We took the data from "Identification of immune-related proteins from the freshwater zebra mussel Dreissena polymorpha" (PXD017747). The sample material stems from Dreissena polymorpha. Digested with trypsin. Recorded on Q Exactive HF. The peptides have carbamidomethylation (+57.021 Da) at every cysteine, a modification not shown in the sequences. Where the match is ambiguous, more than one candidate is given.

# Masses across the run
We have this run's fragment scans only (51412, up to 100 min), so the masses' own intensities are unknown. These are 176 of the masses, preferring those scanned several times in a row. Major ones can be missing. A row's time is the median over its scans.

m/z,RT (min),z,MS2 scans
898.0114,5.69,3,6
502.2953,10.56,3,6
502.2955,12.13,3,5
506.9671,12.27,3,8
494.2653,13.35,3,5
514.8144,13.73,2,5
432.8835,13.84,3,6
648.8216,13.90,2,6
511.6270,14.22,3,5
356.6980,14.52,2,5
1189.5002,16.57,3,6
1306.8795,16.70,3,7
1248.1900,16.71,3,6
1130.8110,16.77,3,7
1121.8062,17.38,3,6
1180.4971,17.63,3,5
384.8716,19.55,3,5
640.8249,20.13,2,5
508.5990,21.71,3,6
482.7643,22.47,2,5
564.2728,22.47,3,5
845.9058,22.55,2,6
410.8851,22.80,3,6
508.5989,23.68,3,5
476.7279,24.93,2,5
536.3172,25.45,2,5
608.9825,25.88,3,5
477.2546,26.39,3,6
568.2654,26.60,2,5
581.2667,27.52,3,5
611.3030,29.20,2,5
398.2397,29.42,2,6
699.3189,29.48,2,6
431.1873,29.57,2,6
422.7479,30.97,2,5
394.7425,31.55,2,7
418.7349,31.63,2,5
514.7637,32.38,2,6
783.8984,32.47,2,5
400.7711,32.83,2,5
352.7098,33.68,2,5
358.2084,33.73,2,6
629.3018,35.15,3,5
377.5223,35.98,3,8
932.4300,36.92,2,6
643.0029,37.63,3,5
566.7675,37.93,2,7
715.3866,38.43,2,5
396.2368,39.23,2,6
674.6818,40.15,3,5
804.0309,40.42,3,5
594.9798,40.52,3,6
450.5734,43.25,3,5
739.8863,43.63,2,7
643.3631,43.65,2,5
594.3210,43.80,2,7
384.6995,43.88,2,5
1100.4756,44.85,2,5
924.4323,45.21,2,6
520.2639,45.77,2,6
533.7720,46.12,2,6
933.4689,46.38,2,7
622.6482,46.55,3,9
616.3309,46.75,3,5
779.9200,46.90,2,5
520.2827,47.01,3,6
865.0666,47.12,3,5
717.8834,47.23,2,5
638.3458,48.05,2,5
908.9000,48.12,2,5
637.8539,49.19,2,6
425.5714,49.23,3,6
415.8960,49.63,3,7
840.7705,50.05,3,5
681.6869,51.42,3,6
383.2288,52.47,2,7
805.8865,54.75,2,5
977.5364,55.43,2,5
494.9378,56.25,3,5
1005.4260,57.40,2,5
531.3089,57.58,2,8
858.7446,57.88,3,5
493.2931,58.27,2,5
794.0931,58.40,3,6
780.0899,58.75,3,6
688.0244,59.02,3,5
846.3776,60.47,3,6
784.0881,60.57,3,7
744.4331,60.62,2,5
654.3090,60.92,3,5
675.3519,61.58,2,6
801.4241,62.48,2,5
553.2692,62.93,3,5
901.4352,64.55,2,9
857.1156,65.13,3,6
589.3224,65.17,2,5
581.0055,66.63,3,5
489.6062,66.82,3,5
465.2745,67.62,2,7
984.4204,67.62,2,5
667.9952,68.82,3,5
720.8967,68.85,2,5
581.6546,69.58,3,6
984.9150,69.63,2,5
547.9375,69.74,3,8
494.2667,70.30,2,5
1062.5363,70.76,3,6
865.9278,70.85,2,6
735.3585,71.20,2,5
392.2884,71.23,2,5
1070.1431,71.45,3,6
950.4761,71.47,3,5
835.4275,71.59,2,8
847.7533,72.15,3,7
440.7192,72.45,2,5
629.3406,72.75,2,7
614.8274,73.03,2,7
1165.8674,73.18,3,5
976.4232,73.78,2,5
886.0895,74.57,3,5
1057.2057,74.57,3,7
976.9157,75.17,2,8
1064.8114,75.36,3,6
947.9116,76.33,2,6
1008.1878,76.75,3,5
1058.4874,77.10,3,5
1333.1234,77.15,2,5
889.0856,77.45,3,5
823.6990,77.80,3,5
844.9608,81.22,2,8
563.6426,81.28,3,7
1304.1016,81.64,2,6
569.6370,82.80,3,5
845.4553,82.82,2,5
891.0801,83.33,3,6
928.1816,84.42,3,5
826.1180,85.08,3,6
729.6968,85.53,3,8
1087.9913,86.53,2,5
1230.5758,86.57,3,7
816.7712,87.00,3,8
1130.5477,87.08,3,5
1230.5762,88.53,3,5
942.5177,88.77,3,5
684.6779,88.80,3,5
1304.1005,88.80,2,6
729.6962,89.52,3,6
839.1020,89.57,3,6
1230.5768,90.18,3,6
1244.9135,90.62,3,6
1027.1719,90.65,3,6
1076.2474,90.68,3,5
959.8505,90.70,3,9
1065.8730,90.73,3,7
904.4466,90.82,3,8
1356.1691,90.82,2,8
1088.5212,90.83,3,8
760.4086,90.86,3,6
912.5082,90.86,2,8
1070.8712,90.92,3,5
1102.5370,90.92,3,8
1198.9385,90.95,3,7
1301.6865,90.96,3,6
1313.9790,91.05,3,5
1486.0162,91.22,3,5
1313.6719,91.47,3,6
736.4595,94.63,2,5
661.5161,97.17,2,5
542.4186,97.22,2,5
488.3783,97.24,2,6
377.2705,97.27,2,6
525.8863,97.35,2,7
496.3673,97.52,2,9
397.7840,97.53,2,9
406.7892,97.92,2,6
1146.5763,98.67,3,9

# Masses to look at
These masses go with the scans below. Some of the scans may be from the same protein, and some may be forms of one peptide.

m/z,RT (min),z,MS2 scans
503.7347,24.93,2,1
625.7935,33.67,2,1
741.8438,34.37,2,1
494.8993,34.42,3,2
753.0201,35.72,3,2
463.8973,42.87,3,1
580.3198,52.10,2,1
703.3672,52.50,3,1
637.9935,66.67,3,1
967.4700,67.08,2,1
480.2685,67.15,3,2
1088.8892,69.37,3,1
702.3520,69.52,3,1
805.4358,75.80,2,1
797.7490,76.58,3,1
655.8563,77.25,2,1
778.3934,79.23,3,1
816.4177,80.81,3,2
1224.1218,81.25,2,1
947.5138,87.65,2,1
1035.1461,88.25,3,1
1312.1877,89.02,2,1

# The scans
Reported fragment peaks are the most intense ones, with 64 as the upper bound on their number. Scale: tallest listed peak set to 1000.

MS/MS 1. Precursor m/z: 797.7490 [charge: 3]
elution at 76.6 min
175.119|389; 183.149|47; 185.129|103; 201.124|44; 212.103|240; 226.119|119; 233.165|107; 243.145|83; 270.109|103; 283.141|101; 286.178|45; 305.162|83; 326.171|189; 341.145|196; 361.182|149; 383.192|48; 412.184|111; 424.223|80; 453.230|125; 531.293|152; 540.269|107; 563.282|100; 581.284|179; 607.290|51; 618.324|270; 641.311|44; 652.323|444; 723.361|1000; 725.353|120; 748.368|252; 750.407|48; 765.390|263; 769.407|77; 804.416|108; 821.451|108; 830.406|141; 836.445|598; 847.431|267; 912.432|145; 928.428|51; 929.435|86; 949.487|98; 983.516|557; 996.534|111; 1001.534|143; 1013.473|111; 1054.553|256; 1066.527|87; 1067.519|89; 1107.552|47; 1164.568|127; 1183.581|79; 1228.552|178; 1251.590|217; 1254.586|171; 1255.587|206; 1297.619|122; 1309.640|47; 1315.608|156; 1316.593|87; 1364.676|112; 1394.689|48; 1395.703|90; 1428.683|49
Peptide call: INKPLDVDTPNEAFIAAQMFR with an M+1 precursor
Probability: 99%
Source protein: Uncharacterized protein (DPMN_050942, A0A9D4HLR2)
Fragment annotation:
175.119	y1
185.129	int. IA
212.103	int. PN
243.145	int. NK
305.162	y2-17
326.171	int. PLD
341.145	int. PNE
412.184	int. PNEA
453.230	y3
540.269	int. PLDVD
581.284	y4
641.311	int. PLDVDT
652.323	y5
723.361	y6
748.368	y13^2
836.445	y7
983.516	y8
996.534	b9
1054.553	y9
1183.581	y10
1297.619	y11
1394.689	y12
1395.703	y12+i

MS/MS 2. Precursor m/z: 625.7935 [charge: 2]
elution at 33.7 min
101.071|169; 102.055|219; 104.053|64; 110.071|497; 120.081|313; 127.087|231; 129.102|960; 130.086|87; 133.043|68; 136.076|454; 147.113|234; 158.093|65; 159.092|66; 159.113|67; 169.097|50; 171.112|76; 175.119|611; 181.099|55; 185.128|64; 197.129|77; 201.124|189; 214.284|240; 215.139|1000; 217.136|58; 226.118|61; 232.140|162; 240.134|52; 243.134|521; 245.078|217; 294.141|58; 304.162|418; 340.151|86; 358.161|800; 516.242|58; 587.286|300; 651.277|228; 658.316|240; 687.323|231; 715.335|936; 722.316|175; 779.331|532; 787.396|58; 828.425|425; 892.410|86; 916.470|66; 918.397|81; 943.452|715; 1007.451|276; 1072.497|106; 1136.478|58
Peptide call: IEDLGAAM(ox)EER with an M+1 precursor
Probability: 99%
Source protein: SH3 domain-containing protein (DPMN_194384, A0A9D3XYY4)
Fragment annotation:
102.055	immonium E
104.053	immonium M
158.093	y1-17
175.119	y1
215.139	a2
243.134	b2
304.162	y2
340.151	b3-18
358.161	b3
516.242	y4-64
651.277	y5
658.316	y6-64
715.335	y7-64
722.316	y6
779.331	y7
828.425	y8-64
892.410	y8
943.452	y9-64
1007.451	y9
1072.497	y10-64
1136.478	y10

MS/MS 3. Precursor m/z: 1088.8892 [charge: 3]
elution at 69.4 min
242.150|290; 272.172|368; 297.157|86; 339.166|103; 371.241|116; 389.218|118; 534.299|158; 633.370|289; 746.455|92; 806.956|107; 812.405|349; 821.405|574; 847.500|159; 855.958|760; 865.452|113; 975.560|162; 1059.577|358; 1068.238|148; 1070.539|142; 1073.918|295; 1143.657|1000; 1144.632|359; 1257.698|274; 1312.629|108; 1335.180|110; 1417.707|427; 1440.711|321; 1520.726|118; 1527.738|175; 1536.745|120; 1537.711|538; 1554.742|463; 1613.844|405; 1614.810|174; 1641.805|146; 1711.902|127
Peptide call: QNLQITIRDENDNPPVCNPAQTIVYVPR
Probability: 90%
Source protein: Uncharacterized protein (DPMN_050942, A0A9D4HLR2)
Fragment annotation:
242.150	int. LQ
272.172	y2
297.157	int. PAQ
339.166	b3-17
371.241	y3
534.299	y4
633.370	y5
746.455	y6
847.500	y7
855.958	y15^2
975.560	y8
1143.657	y10
1257.698	y11
1417.707	y12
1440.711	b12
1536.745	b13-18
1537.711	b13-17
1554.742	b13
1613.844	y14

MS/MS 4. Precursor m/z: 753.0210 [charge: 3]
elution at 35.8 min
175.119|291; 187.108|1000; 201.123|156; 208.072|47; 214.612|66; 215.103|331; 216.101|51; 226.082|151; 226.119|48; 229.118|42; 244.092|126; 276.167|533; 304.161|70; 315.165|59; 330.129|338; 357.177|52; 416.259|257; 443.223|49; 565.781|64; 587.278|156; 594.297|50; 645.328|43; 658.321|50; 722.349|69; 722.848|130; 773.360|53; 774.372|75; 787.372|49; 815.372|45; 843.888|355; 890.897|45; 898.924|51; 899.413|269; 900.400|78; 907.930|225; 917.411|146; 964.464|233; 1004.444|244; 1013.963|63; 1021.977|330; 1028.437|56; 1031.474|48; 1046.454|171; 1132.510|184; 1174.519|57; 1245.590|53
Peptide call: DVDLQNEQQRQEENDQLR
Probability: 99%
Source protein: SH3 domain-containing protein (DPMN_194384, A0A9D3XYY4)
Fragment annotation:
175.119	y1
187.108	a2
201.123	int. DL-28
215.103	b2
226.082	int. NE-18
229.118	int. DL
244.092	int. NE
330.129	b3
357.177	int. DLQ
416.259	y3
594.297	y9^2
645.328	y5
658.321	y10^2
722.349	y11^2
774.372	y6
843.888	y13^2
898.924	y14-18^2
899.413	y14-17^2
907.930	y14^2
964.464	y15^2
1021.977	y16^2
1031.474	y8

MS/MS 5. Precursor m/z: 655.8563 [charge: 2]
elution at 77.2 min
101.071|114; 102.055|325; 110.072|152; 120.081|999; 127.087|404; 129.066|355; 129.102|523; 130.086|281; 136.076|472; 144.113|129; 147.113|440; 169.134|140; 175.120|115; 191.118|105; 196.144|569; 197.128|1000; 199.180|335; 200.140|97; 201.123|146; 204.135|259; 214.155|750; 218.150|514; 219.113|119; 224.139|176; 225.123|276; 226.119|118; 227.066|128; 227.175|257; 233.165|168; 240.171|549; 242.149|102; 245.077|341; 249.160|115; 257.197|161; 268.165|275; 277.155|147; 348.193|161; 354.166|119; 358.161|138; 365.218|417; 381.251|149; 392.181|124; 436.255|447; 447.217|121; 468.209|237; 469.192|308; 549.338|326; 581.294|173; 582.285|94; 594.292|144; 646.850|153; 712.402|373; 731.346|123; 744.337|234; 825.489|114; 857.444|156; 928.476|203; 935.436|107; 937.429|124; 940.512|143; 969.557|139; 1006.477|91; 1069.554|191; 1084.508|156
Peptide call: QIEDLYLAFAK
Probability: 99%
Source protein: SH3 domain-containing protein (DPMN_194384, A0A9D3XYY4)
Fragment annotation:
101.071	a1
102.055	immonium E
120.081	immonium F
129.102	y1-18
130.086	y1-17
136.076	immonium Y
147.113	y1
191.118	int. AF-28
200.140	y2-18
201.123	y2-17
214.155	a2
218.150	y2
219.113	int. AF
224.139	b2-18
225.123	b2-17
227.066	int. ED-18
242.149	b2
245.077	int. ED
249.160	int. LY-28
277.155	int. LY
348.193	y3-17
354.166	b3-17
358.161	int. IED
365.218	y3
392.181	int. DLY
436.255	y4
468.209	b4-18
469.192	b4-17
549.338	y5
581.294	b5-18
646.850	prec-18^2
712.402	y6
825.489	y7
857.444	b7-18
928.476	b8-18
940.512	y8
1069.554	y9

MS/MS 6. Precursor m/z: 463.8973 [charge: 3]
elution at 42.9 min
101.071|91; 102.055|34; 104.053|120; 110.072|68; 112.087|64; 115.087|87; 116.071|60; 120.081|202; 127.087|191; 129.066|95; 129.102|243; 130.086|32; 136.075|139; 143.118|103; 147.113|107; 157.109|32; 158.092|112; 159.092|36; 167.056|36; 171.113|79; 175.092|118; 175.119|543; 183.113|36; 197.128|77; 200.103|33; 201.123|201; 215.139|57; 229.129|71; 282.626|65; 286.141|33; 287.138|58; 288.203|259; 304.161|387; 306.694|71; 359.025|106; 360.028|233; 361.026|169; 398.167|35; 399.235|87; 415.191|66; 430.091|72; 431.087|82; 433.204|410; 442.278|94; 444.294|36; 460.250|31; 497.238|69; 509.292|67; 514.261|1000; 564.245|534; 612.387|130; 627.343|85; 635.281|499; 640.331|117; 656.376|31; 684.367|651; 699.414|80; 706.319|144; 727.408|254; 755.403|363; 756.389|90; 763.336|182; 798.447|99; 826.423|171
Peptide call: RIEDLGAAMEER
Probability: 99%
Source protein: SH3 domain-containing protein (DPMN_194384, A0A9D3XYY4)
Fragment annotation:
101.071	int. GA-28
102.055	immonium E
104.053	immonium M
112.087	immonium R-17
127.087	b2-17^2
129.066	int. GA
143.118	int. LG-28
157.109	y1-18
158.092	y1-17
171.113	int. LG
175.119	y1
200.103	int. GAA
282.626	y4^2
286.141	int. DLG
287.138	y2-17
304.161	y2
399.235	b3
415.191	y3-18
433.204	y3
497.238	b4-17
514.261	b4
564.245	y4
627.343	b5
635.281	y5
656.376	a6
684.367	b6
706.319	y6
727.408	a7
755.403	b7
763.336	y7

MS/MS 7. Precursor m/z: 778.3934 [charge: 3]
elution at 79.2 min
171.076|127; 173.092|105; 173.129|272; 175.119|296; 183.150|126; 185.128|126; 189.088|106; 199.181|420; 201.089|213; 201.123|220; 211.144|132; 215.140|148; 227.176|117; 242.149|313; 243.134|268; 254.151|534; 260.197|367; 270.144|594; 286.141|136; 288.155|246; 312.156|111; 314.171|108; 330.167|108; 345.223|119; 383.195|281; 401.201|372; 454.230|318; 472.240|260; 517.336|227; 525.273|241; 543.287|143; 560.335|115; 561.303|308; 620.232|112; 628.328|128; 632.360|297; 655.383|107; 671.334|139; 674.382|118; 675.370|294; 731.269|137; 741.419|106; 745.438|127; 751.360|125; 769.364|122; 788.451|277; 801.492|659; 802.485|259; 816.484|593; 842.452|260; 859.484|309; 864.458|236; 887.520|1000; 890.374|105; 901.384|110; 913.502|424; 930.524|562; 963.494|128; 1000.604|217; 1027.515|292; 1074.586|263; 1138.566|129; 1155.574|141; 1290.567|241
Peptide call: ASLEAAQDDFNQLAALDK(carb)EIK
Probability: 75%
Could also be: ASLEAAQDDFNQLAALDKEIK(carb) 10%
Too few site-determining ions to place the modification firmly.
Source protein: SH3 domain-containing protein (DPMN_194384, A0A9D3XYY4)
Fragment annotation under the best match:
254.151	b3-18
260.197	y2
312.156	int. SLE-18
314.171	int. LEA
330.167	int. SLE
383.195	b4-18
401.201	b4
454.230	b5-18
472.240	b5
525.273	b6-18
543.287	b6
560.335	y4
671.334	b7
675.370	y5
788.451	y6
842.452	y7-17
859.484	y7
901.384	b9
913.502	y8-17
930.524	y8
1290.567	b12

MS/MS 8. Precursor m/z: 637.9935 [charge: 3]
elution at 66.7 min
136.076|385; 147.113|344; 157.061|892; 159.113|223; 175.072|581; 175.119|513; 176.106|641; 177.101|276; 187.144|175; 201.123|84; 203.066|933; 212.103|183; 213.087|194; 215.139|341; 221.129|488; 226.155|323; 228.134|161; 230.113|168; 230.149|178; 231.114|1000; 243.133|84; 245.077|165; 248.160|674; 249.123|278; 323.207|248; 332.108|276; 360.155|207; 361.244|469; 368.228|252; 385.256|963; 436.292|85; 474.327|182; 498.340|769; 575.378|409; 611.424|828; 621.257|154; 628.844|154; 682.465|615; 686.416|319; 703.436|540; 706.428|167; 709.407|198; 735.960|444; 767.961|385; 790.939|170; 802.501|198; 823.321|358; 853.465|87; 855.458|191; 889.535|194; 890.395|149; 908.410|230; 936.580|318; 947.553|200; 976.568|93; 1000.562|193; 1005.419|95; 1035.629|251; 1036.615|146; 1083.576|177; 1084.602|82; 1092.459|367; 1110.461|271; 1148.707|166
Peptide call: SDEYGRDLSSVQTLLTK
Probability: 99%
Source protein: SH3 domain-containing protein (DPMN_194384, A0A9D3XYY4)
Fragment annotation:
136.076	immonium Y
147.113	y1
175.072	a2
203.066	b2
230.149	y2-18
248.160	y2
332.108	b3
361.244	y3
474.327	y4
575.378	y5
703.436	y6
709.407	y13^2
790.939	y14^2
802.501	y7
823.321	b7
855.458	y15^2
889.535	y8
976.568	y9
1005.419	b9-18
1092.459	b10-18
1110.461	b10
Looks chimeric with: FTEPPKLVGNM(ox)ALLPLR [z=3] - y1 175.119, b2 249.123, y3 385.256, y4 498.340, y5 611.424, y6 682.465, y9 1000.562, b10 1083.576

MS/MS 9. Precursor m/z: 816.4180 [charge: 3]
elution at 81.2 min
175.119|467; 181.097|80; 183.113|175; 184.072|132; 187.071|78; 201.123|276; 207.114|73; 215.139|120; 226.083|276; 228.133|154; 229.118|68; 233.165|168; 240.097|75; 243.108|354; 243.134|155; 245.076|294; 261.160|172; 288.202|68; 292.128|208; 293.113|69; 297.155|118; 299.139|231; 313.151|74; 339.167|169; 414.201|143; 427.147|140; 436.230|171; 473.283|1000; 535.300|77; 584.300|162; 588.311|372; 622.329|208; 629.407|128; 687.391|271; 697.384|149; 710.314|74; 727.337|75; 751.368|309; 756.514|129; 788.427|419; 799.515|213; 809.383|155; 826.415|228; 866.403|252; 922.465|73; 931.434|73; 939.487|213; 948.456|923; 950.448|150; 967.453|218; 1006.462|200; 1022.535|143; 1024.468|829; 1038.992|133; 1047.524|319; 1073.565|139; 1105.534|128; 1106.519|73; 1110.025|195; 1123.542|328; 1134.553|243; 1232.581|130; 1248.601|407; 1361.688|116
Peptide call: NQPTNTAVLFLNSVCTVDGQLR
Probability: 99%
Source protein: Uncharacterized protein (DPMN_050942, A0A9D4HLR2)
Fragment annotation:
175.119	y1
183.113	int. TV-18
201.123	int. TV
226.083	b2-17
228.133	int. LN
233.165	int. LF-28
243.108	b2
261.160	int. LF
288.202	y2
313.151	int. PTN
414.201	int. PTNT
473.283	y4
584.300	int. PTNTAV
588.311	y5
710.314	b7-17
727.337	b7
788.427	y7
809.383	b8-17
826.415	b8
922.465	b9-17
931.434	y8-17
939.487	b9
948.456	y8
1047.524	y9
1134.553	y10
1248.601	y11
1361.688	y12
Looks chimeric with: EADELFAAGEYQVGTDESVFNR [z=3] - y3 436.230, y4 535.300, y5 622.329, y6 751.368, y7 866.403, y8 967.453, y9 1024.468, y10 1123.542

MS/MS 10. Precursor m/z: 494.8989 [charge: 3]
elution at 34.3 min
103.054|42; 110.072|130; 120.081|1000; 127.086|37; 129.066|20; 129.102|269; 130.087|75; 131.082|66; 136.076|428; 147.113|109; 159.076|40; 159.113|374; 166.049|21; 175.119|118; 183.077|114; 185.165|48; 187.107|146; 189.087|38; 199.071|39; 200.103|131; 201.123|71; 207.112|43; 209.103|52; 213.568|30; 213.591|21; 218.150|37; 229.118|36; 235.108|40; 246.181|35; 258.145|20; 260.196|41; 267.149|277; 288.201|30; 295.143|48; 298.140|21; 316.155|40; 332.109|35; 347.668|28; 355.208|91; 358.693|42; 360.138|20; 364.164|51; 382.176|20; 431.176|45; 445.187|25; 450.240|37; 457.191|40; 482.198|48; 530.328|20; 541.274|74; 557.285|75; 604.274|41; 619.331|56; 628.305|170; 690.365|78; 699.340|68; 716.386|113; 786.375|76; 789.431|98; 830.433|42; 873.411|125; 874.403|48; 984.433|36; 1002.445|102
Peptide call: FFSVESSASGEHAK
Probability: 99%
Source protein: Uncharacterized protein (DPMN_050942, A0A9D4HLR2)
Fragment annotation:
110.072	immonium H
120.081	immonium F
129.102	y1-18
130.087	y1-17
131.082	int. SA-28
147.113	y1
159.076	int. SA
159.113	int. SV-28
187.107	int. SV
201.123	y2-17
207.112	int. FS-28
209.103	int. HA
218.150	y2
229.118	int. VE
235.108	int. FS
267.149	a2
295.143	b2
355.208	y3
364.164	b3-18
382.176	b3
541.274	y5
628.305	y6
699.340	y7
786.375	y8
873.411	y9
984.433	y10-18
1002.445	y10

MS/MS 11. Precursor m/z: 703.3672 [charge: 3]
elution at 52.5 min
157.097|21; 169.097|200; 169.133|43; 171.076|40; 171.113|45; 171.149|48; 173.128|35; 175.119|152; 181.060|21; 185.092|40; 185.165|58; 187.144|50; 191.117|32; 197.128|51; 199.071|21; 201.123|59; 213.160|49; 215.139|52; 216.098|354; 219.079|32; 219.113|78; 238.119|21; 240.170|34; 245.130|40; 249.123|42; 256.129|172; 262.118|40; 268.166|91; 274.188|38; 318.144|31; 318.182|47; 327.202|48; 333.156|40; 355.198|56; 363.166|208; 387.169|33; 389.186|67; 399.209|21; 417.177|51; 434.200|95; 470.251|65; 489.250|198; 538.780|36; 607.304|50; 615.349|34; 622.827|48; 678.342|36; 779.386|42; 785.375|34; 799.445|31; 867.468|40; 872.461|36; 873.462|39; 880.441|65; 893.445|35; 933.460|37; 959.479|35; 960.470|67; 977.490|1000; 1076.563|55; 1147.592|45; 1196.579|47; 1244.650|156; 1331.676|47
Peptide call: TNFAVLMSPAVPTTAHAHSR
Probability: 90%
Source protein: Uncharacterized protein (DPMN_050942, A0A9D4HLR2)
Fragment annotation:
157.097	int. SP-28
169.097	int. PA
169.133	int. VP-28
171.113	int. AV
175.119	y1
185.092	int. SP
185.165	int. VL-28
191.117	int. FA-28
197.128	int. VP
199.071	b2-17
213.160	int. VL
216.098	b2
219.079	int. MS
219.113	int. FA
238.119	int. SPA-18
245.130	int. LM
256.129	int. SPA
262.118	int. NF
268.166	int. PAV
318.182	int. FAV
333.156	int. NFA
355.198	int. SPAV
363.166	b3
387.169	int. MSPA
399.209	y3
417.177	b4-17
434.200	b4
470.251	y4
489.250	y9^2
538.780	y10^2
607.304	y5
622.827	y12^2
678.342	y6
779.386	y7
873.462	y17^2
880.441	y8
959.479	y9-18
960.470	y9-17
977.490	y9
1076.563	y10
1147.592	y11
1244.650	y12
1331.676	y13

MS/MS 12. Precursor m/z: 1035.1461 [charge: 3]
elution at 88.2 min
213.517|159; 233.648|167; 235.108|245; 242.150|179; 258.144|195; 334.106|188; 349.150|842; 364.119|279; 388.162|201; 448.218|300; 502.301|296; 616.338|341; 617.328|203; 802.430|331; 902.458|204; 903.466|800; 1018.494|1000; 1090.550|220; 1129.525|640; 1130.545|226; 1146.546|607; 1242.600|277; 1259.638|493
Peptide call: SFNVGPNPYTWFTM(ox)DALQDTWNNLQK
Probability: 90%
Source protein: SH3 domain-containing protein (DPMN_194384, A0A9D3XYY4)
Fragment annotation:
235.108	b2
242.150	int. LQ
258.144	y2-17
334.106	int. M(ox)DA
349.150	b3
364.119	int. TM(ox)D
448.218	b4
502.301	y4
616.338	y5
802.430	y6
903.466	y7
1018.494	y8
1129.525	y9-17
1146.546	y9
1242.600	y10-17
1259.638	y10

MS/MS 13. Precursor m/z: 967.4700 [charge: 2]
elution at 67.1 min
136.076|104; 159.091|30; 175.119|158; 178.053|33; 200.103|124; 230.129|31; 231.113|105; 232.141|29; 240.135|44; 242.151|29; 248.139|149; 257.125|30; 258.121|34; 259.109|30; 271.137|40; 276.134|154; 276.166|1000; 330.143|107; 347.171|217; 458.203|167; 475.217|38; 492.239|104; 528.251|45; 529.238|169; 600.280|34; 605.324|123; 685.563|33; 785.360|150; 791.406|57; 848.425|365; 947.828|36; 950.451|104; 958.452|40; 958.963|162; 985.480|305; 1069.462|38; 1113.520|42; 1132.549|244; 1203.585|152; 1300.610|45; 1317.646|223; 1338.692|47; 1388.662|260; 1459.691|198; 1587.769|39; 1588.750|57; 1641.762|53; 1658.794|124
Peptide call: QFAQAANAFHGWLTDTR
Probability: 99%
Source protein: SH3 domain-containing protein (DPMN_194384, A0A9D3XYY4)
Fragment annotation:
159.091	immonium W
175.119	y1
200.103	int. AQ
248.139	a2
257.125	int. AAN
258.121	b2-18
259.109	b2-17
271.137	int. AQA
276.134	b2
276.166	y2
330.143	b3-17
347.171	b3
458.203	b4-17
475.217	y4-17
492.239	y4
528.251	b5-18
529.238	b5-17
600.280	b6-17
605.324	y5
785.360	b8-17
791.406	y6
848.425	y7
958.452	prec-18^2
958.963	prec-17^2
985.480	y8
1132.549	y9
1203.585	y10
1300.610	y11-17
1317.646	y11
1388.662	y12
1459.691	y13
1587.769	y14
1641.762	b15-17

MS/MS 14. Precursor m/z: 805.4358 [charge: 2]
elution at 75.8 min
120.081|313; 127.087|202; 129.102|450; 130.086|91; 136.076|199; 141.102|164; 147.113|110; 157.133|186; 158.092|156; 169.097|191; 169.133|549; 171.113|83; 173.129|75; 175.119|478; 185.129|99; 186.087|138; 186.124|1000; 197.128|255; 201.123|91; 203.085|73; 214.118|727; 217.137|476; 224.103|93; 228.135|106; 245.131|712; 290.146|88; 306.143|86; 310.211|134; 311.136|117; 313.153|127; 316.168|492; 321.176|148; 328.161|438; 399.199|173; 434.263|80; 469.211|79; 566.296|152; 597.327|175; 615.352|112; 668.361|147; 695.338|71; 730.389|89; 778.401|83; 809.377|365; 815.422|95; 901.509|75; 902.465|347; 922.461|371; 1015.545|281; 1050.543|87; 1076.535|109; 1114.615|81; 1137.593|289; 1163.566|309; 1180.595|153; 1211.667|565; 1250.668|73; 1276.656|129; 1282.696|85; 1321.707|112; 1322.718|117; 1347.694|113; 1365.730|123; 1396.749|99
Peptide call: NVNAPVISFAYLSSK
Probability: 99%
Source protein: Uncharacterized protein (DPMN_050942, A0A9D4HLR2)
Fragment annotation:
120.081	immonium F
129.102	y1-18
130.086	y1-17
136.076	immonium Y
147.113	y1
186.124	a2
214.118	b2
306.143	int. SFA
310.211	int. PVI
311.136	b3-17
321.176	y3
328.161	b3
399.199	b4
434.263	y4
469.211	int. SFAY
597.327	y5
615.352	int. PVISFA
668.361	y6
815.422	y7
902.465	y8
1015.545	y9
1114.615	y10
1211.667	y11
1282.696	y12
1396.749	y13

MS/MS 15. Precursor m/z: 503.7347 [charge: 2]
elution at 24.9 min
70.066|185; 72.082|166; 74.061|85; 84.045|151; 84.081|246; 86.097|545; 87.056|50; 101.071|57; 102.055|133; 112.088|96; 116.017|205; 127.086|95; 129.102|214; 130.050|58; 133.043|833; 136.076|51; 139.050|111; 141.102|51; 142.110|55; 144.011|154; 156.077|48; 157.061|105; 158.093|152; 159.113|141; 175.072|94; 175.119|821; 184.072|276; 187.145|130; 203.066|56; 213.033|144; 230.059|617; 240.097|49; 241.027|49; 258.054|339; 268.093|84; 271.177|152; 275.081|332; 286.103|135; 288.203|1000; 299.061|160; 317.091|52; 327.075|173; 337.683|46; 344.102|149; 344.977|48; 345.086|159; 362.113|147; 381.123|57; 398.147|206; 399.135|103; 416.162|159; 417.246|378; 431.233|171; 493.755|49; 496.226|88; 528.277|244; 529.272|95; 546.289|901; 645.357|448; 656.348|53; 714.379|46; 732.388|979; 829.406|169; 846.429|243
Peptide call: CNSVEEIR
Probability: 99%
Source protein: SH3 domain-containing protein (DPMN_194384, A0A9D3XYY4)
Fragment annotation:
72.082	immonium V
84.045	immonium E-18
86.097	immonium L/I
87.056	immonium N
102.055	immonium E
112.088	immonium R-17
133.043	a1
158.093	y1-17
175.119	y1
258.054	b2-17
271.177	y2-17
275.081	b2
288.203	y2
344.102	b3-18
345.086	b3-17
362.113	b3
417.246	y3
528.277	y4-18
546.289	y4
645.357	y5
714.379	y6-18
732.388	y6
829.406	y7-17
846.429	y7

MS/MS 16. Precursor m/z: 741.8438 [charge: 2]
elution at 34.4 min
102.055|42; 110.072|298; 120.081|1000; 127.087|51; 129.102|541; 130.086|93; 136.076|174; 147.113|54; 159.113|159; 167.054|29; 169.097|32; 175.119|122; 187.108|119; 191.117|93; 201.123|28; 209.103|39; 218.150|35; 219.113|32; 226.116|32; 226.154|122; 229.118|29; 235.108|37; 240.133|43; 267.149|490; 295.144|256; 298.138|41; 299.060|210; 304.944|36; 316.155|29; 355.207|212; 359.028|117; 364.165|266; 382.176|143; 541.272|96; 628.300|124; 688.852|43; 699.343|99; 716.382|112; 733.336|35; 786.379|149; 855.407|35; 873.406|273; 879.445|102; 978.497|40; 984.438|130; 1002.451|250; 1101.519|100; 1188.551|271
Same neutral mass as scan 10, in a different charge state and at about the same time. Shared peaks include that scan's y2, y3, y5, y6, y7, y8, y9 and y10.
Peptide call: FFSVESSASGEHAK
Probability: 99%
Source protein: Uncharacterized protein (DPMN_050942, A0A9D4HLR2)
Fragment annotation:
102.055	immonium E
110.072	immonium H
120.081	immonium F
129.102	y1-18
130.086	y1-17
147.113	y1
159.113	int. SV-28
169.097	int. SV-18
187.108	int. SV
201.123	y2-17
209.103	int. HA
218.150	y2
229.118	int. VE
235.108	int. FS
267.149	a2
295.144	b2
355.207	y3
364.165	b3-18
382.176	b3
541.272	y5
628.300	y6
699.343	y7
733.336	prec-17^2
786.379	y8
873.406	y9
984.438	y10-18
1002.451	y10
1101.519	y11
1188.551	y12

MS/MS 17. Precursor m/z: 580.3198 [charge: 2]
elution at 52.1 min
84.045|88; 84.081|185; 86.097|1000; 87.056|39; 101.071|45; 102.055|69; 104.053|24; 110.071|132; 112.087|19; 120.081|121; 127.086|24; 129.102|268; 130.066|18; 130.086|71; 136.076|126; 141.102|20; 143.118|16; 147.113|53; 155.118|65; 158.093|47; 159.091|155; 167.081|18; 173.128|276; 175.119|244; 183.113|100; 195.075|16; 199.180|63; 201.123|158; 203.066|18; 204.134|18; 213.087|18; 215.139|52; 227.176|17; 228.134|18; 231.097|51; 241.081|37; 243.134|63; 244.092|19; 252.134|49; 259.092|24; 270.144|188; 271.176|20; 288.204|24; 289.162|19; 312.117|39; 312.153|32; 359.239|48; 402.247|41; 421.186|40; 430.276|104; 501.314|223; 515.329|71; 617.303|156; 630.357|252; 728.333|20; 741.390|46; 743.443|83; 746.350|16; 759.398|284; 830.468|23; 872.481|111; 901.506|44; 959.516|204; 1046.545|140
Peptide call: LSSLEEAAALR
Probability: 99%
Source protein: SH3 domain-containing protein (DPMN_194384, A0A9D3XYY4)
Fragment annotation:
84.045	immonium E-18
86.097	immonium L/I
102.055	immonium E
112.087	immonium R-17
158.093	y1-17
173.128	a2
175.119	y1
183.113	b2-18
201.123	b2
215.139	int. LE-28
231.097	int. EE-28
241.081	int. EE-18
243.134	int. LE
259.092	int. EE
270.144	b3-18
271.176	y2-17
288.204	y2
359.239	y3
430.276	y4
501.314	y5
630.357	y6
741.390	y7-18
759.398	y7
872.481	y8
959.516	y9
1046.545	y10
Looks chimeric with: GGLWEPVGCGK [z=2] - y1 147.113, y2 204.134, b3 228.134, y4 421.186, y6 617.303, y7 746.350

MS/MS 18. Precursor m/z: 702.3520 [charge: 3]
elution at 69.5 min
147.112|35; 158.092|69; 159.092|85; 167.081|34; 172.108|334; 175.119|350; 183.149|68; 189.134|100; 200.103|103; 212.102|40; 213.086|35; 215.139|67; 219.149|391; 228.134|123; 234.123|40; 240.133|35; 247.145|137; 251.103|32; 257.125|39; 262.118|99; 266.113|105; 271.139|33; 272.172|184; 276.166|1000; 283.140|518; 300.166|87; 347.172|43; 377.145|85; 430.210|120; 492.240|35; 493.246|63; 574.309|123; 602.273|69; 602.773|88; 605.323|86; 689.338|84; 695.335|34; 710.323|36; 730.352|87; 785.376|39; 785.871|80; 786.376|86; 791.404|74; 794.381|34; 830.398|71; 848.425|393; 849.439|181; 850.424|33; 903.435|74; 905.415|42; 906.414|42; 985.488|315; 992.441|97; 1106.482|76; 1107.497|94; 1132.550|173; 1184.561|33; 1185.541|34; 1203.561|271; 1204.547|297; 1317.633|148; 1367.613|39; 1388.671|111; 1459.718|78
Peptide call: K(carb)QFAQAANAFHGWLTDTR
Probability: 50%
Could also be: (carb)-KQFAQAANAFHGWLTDTR 40%
Too few site-determining ions to place the modification firmly.
Source protein: SH3 domain-containing protein (DPMN_194384, A0A9D3XYY4)
Fragment annotation under the best match:
158.092	y1-17
159.092	immonium W
172.108	int. AQ-28
175.119	y1
200.103	int. AQ
215.139	int. LT
257.125	int. AAN
271.139	int. AQA
272.172	a2
276.166	y2
283.140	b2-17
300.166	b2
347.172	int. QFA
430.210	b3-17
492.240	y4
493.246	y8^2
605.323	y5
730.352	y13^2
785.376	y14-18^2
785.871	y14-17^2
786.376	y14-17^2+i
791.404	y6
794.381	y14^2
848.425	y7
903.435	y16^2
985.488	y8
1132.550	y9
1317.633	y11
1388.671	y12
1459.718	y13

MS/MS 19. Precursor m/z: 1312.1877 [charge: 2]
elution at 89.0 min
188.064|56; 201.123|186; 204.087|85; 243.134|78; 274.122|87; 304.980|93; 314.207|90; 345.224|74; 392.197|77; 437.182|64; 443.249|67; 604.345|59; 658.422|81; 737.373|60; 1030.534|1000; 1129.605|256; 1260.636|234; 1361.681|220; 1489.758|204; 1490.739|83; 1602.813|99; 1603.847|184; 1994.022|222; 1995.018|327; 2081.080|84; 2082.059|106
Peptide call: TVLEVSPFFLQTMVPCDVTIVAR with an M+1 precursor
Probability: 99%
Source protein: Uncharacterized protein (DPMN_050942, A0A9D4HLR2)
Fragment annotation:
201.123	b2
243.134	int. LE
314.207	b3
345.224	y3
392.197	int. PFF
443.249	b4
658.422	y6
1030.534	y9
1129.605	y10
1260.636	y11
1361.681	y12
1489.758	y13
1602.813	y14
1994.022	y17
1995.018	y17+i
2081.080	y18

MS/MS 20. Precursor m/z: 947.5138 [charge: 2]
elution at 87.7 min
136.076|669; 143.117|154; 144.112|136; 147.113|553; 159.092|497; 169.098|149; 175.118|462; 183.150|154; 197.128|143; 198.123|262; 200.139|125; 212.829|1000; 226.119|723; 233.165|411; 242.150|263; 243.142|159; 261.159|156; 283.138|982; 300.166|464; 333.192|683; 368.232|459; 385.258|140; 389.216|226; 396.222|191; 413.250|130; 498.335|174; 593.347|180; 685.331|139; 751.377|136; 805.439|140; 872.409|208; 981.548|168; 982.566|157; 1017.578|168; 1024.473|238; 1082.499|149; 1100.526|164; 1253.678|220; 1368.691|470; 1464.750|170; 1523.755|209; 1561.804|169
Peptide call: K(carb)AGLIDNSAFLQFIWK
Probability: 90%
Source protein: SH3 domain-containing protein (DPMN_194384, A0A9D3XYY4)
Fragment annotation:
144.112	a1
147.113	y1
159.092	immonium W
226.119	b2-17
233.165	int. FL-28
242.150	int. LQ
243.142	b2
261.159	int. FL
283.138	b3-17
300.166	b3
333.192	y2
385.258	a4
389.216	int. FLQ
396.222	b4-17
413.250	b4
593.347	y4
981.548	y7
1253.678	y10
1368.691	y11
1464.750	y12-17

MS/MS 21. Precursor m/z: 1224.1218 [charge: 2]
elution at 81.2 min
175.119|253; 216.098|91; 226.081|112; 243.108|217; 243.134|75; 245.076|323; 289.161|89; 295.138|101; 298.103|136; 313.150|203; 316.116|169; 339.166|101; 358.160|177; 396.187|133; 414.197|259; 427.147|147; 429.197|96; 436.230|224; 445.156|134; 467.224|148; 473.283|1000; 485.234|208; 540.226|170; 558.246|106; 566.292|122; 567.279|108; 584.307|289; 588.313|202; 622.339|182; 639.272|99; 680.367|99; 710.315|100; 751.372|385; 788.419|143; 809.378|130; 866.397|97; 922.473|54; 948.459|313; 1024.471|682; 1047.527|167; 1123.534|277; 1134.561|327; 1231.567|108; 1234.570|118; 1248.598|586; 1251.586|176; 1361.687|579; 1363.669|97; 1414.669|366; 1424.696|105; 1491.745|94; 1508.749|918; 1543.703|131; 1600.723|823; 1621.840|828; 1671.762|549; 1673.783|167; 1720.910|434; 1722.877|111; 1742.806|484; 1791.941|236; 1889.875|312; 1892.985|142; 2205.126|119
Same neutral mass as scan 9, at another charge and at about the same time. The peaks in common include scan 9's y4, y5, y7, y8, y9, y10, y11 and y12.
Peptide call: NQPTNTAVLFLNSVCTVDGQLR
Probability: 99%
Source protein: Uncharacterized protein (DPMN_050942, A0A9D4HLR2)
Fragment annotation:
175.119	y1
216.098	int. TN
226.081	b2-17
243.108	b2
295.138	int. PTN-18
313.150	int. PTN
414.197	int. PTNT
473.283	y4
485.234	int. PTNTA
584.307	int. PTNTAV
588.313	y5
639.272	b6-17
710.315	b7-17
788.419	y7
809.378	b8-17
922.473	b9-17
948.459	y8
1047.527	y9
1134.561	y10
1231.567	y11-17
1248.598	y11
1361.687	y12
1491.745	y13-17
1508.749	y13
1621.840	y14
1720.910	y15
1791.941	y16
1892.985	y17
2205.126	y20
Looks chimeric with: EADELFAAGEYQVGTDESVFNR [z=2] - y2 289.161, b3 316.116, y3 436.230, b4 445.156, y6 751.372, y7 866.397, y9 1024.471, y10 1123.534, y12 1414.669, y13 1543.703, y14 1600.723, y15 1671.762, y16 1742.806, y17 1889.875

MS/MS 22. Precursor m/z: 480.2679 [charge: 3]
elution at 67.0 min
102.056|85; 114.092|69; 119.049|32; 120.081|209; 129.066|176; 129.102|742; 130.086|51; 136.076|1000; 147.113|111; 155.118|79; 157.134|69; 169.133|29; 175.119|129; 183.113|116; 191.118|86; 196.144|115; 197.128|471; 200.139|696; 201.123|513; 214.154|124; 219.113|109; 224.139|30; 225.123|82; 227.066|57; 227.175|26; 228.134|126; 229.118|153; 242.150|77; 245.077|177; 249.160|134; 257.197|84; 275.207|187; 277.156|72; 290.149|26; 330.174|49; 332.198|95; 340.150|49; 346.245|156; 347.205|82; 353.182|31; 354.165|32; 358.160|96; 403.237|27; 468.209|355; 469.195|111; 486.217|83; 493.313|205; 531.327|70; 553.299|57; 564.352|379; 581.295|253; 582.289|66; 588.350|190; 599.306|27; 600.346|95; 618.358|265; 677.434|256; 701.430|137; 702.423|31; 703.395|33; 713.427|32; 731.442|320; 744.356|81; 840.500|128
Against scan 5, this peptide measures about 128.08 Da heavier. The peaks in common include that scan's b2 and y1. Shifted by that mass: scan 5's y3 to 493.313 (y4 here), y4 to 564.352 (y5 here), y5 to 677.434 (y6 here), y6 to 840.500 (y7 here).
Peptide call: QIEDLYLAFAKK
Probability: 99%
Source protein: SH3 domain-containing protein (DPMN_194384, A0A9D3XYY4)
Fragment annotation:
102.056	immonium E
120.081	immonium F
129.102	y1-18
130.086	y1-17
136.076	immonium Y
147.113	y1
214.154	a2
224.139	b2-18
225.123	b2-17
242.150	b2
257.197	y2-18
275.207	y2
290.149	int. AFA
332.198	int. LAF
340.150	int. IED-18
346.245	y3
353.182	b3-18
354.165	b3-17
358.160	int. IED
403.237	int. LAFA
468.209	b4-18
469.195	b4-17
486.217	b4
493.313	y4
564.352	y5
581.295	b5-18
599.306	b5
677.434	y6
744.356	b6-18
840.500	y7

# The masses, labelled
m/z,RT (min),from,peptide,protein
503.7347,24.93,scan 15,CNSVEEIR,SH3 domain-containing protein (A0A9D3XYY4)
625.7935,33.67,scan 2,IEDLGAAM(ox)EER with an M+1 precursor,SH3 domain-containing protein (A0A9D3XYY4)
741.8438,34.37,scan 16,FFSVESSASGEHAK,Uncharacterized protein (A0A9D4HLR2)
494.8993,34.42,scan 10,FFSVESSASGEHAK,Uncharacterized protein (A0A9D4HLR2)
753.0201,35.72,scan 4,DVDLQNEQQRQEENDQLR,SH3 domain-containing protein (A0A9D3XYY4)
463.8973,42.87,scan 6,RIEDLGAAMEER,SH3 domain-containing protein (A0A9D3XYY4)
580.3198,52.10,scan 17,LSSLEEAAALR,SH3 domain-containing protein (A0A9D3XYY4)
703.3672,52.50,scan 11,TNFAVLMSPAVPTTAHAHSR,Uncharacterized protein (A0A9D4HLR2)
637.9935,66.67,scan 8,SDEYGRDLSSVQTLLTK,SH3 domain-containing protein (A0A9D3XYY4)
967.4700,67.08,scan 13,QFAQAANAFHGWLTDTR,SH3 domain-containing protein (A0A9D3XYY4)
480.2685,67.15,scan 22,QIEDLYLAFAKK,SH3 domain-containing protein (A0A9D3XYY4)
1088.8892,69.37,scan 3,QNLQITIRDENDNPPVCNPAQTIVYVPR,Uncharacterized protein (A0A9D4HLR2)
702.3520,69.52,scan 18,K(carb)QFAQAANAFHGWLTDTR (site uncertain),SH3 domain-containing protein (A0A9D3XYY4)
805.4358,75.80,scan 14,NVNAPVISFAYLSSK,Uncharacterized protein (A0A9D4HLR2)
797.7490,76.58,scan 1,INKPLDVDTPNEAFIAAQMFR with an M+1 precursor,Uncharacterized protein (A0A9D4HLR2)
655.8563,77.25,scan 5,QIEDLYLAFAK,SH3 domain-containing protein (A0A9D3XYY4)
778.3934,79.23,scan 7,ASLEAAQDDFNQLAALDK(carb)EIK (site uncertain),SH3 domain-containing protein (A0A9D3XYY4)
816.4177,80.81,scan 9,NQPTNTAVLFLNSVCTVDGQLR,Uncharacterized protein (A0A9D4HLR2)
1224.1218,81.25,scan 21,NQPTNTAVLFLNSVCTVDGQLR,Uncharacterized protein (A0A9D4HLR2)
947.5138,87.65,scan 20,K(carb)AGLIDNSAFLQFIWK,SH3 domain-containing protein (A0A9D3XYY4)
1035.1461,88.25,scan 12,SFNVGPNPYTWFTM(ox)DALQDTWNNLQK,SH3 domain-containing protein (A0A9D3XYY4)
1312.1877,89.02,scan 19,TVLEVSPFFLQTMVPCDVTIVAR with an M+1 precursor,Uncharacterized protein (A0A9D4HLR2)

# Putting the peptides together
- Scans 1, 3, 9, 10, 11, 14, 16, 19 and 21: 7 peptides of Uncharacterized protein (DPMN_050942, A0A9D4HLR2). These scans cover residues 210-230, 254-281, 350-394, 682-696, 764-783 and 1040-1053 of its 1067 residues.
- Scans 2, 4, 5, 6, 7, 8, 12, 13, 15, 17, 18, 20 and 22: 13 peptides of SH3 domain-containing protein (DPMN_194384, A0A9D3XYY4). These scans cover residues 1609-1635, 1652-1668, 1739-1750, 1771-1778, 1789-1835, 1841-1876 and 1909-1920 of its 1925 residues.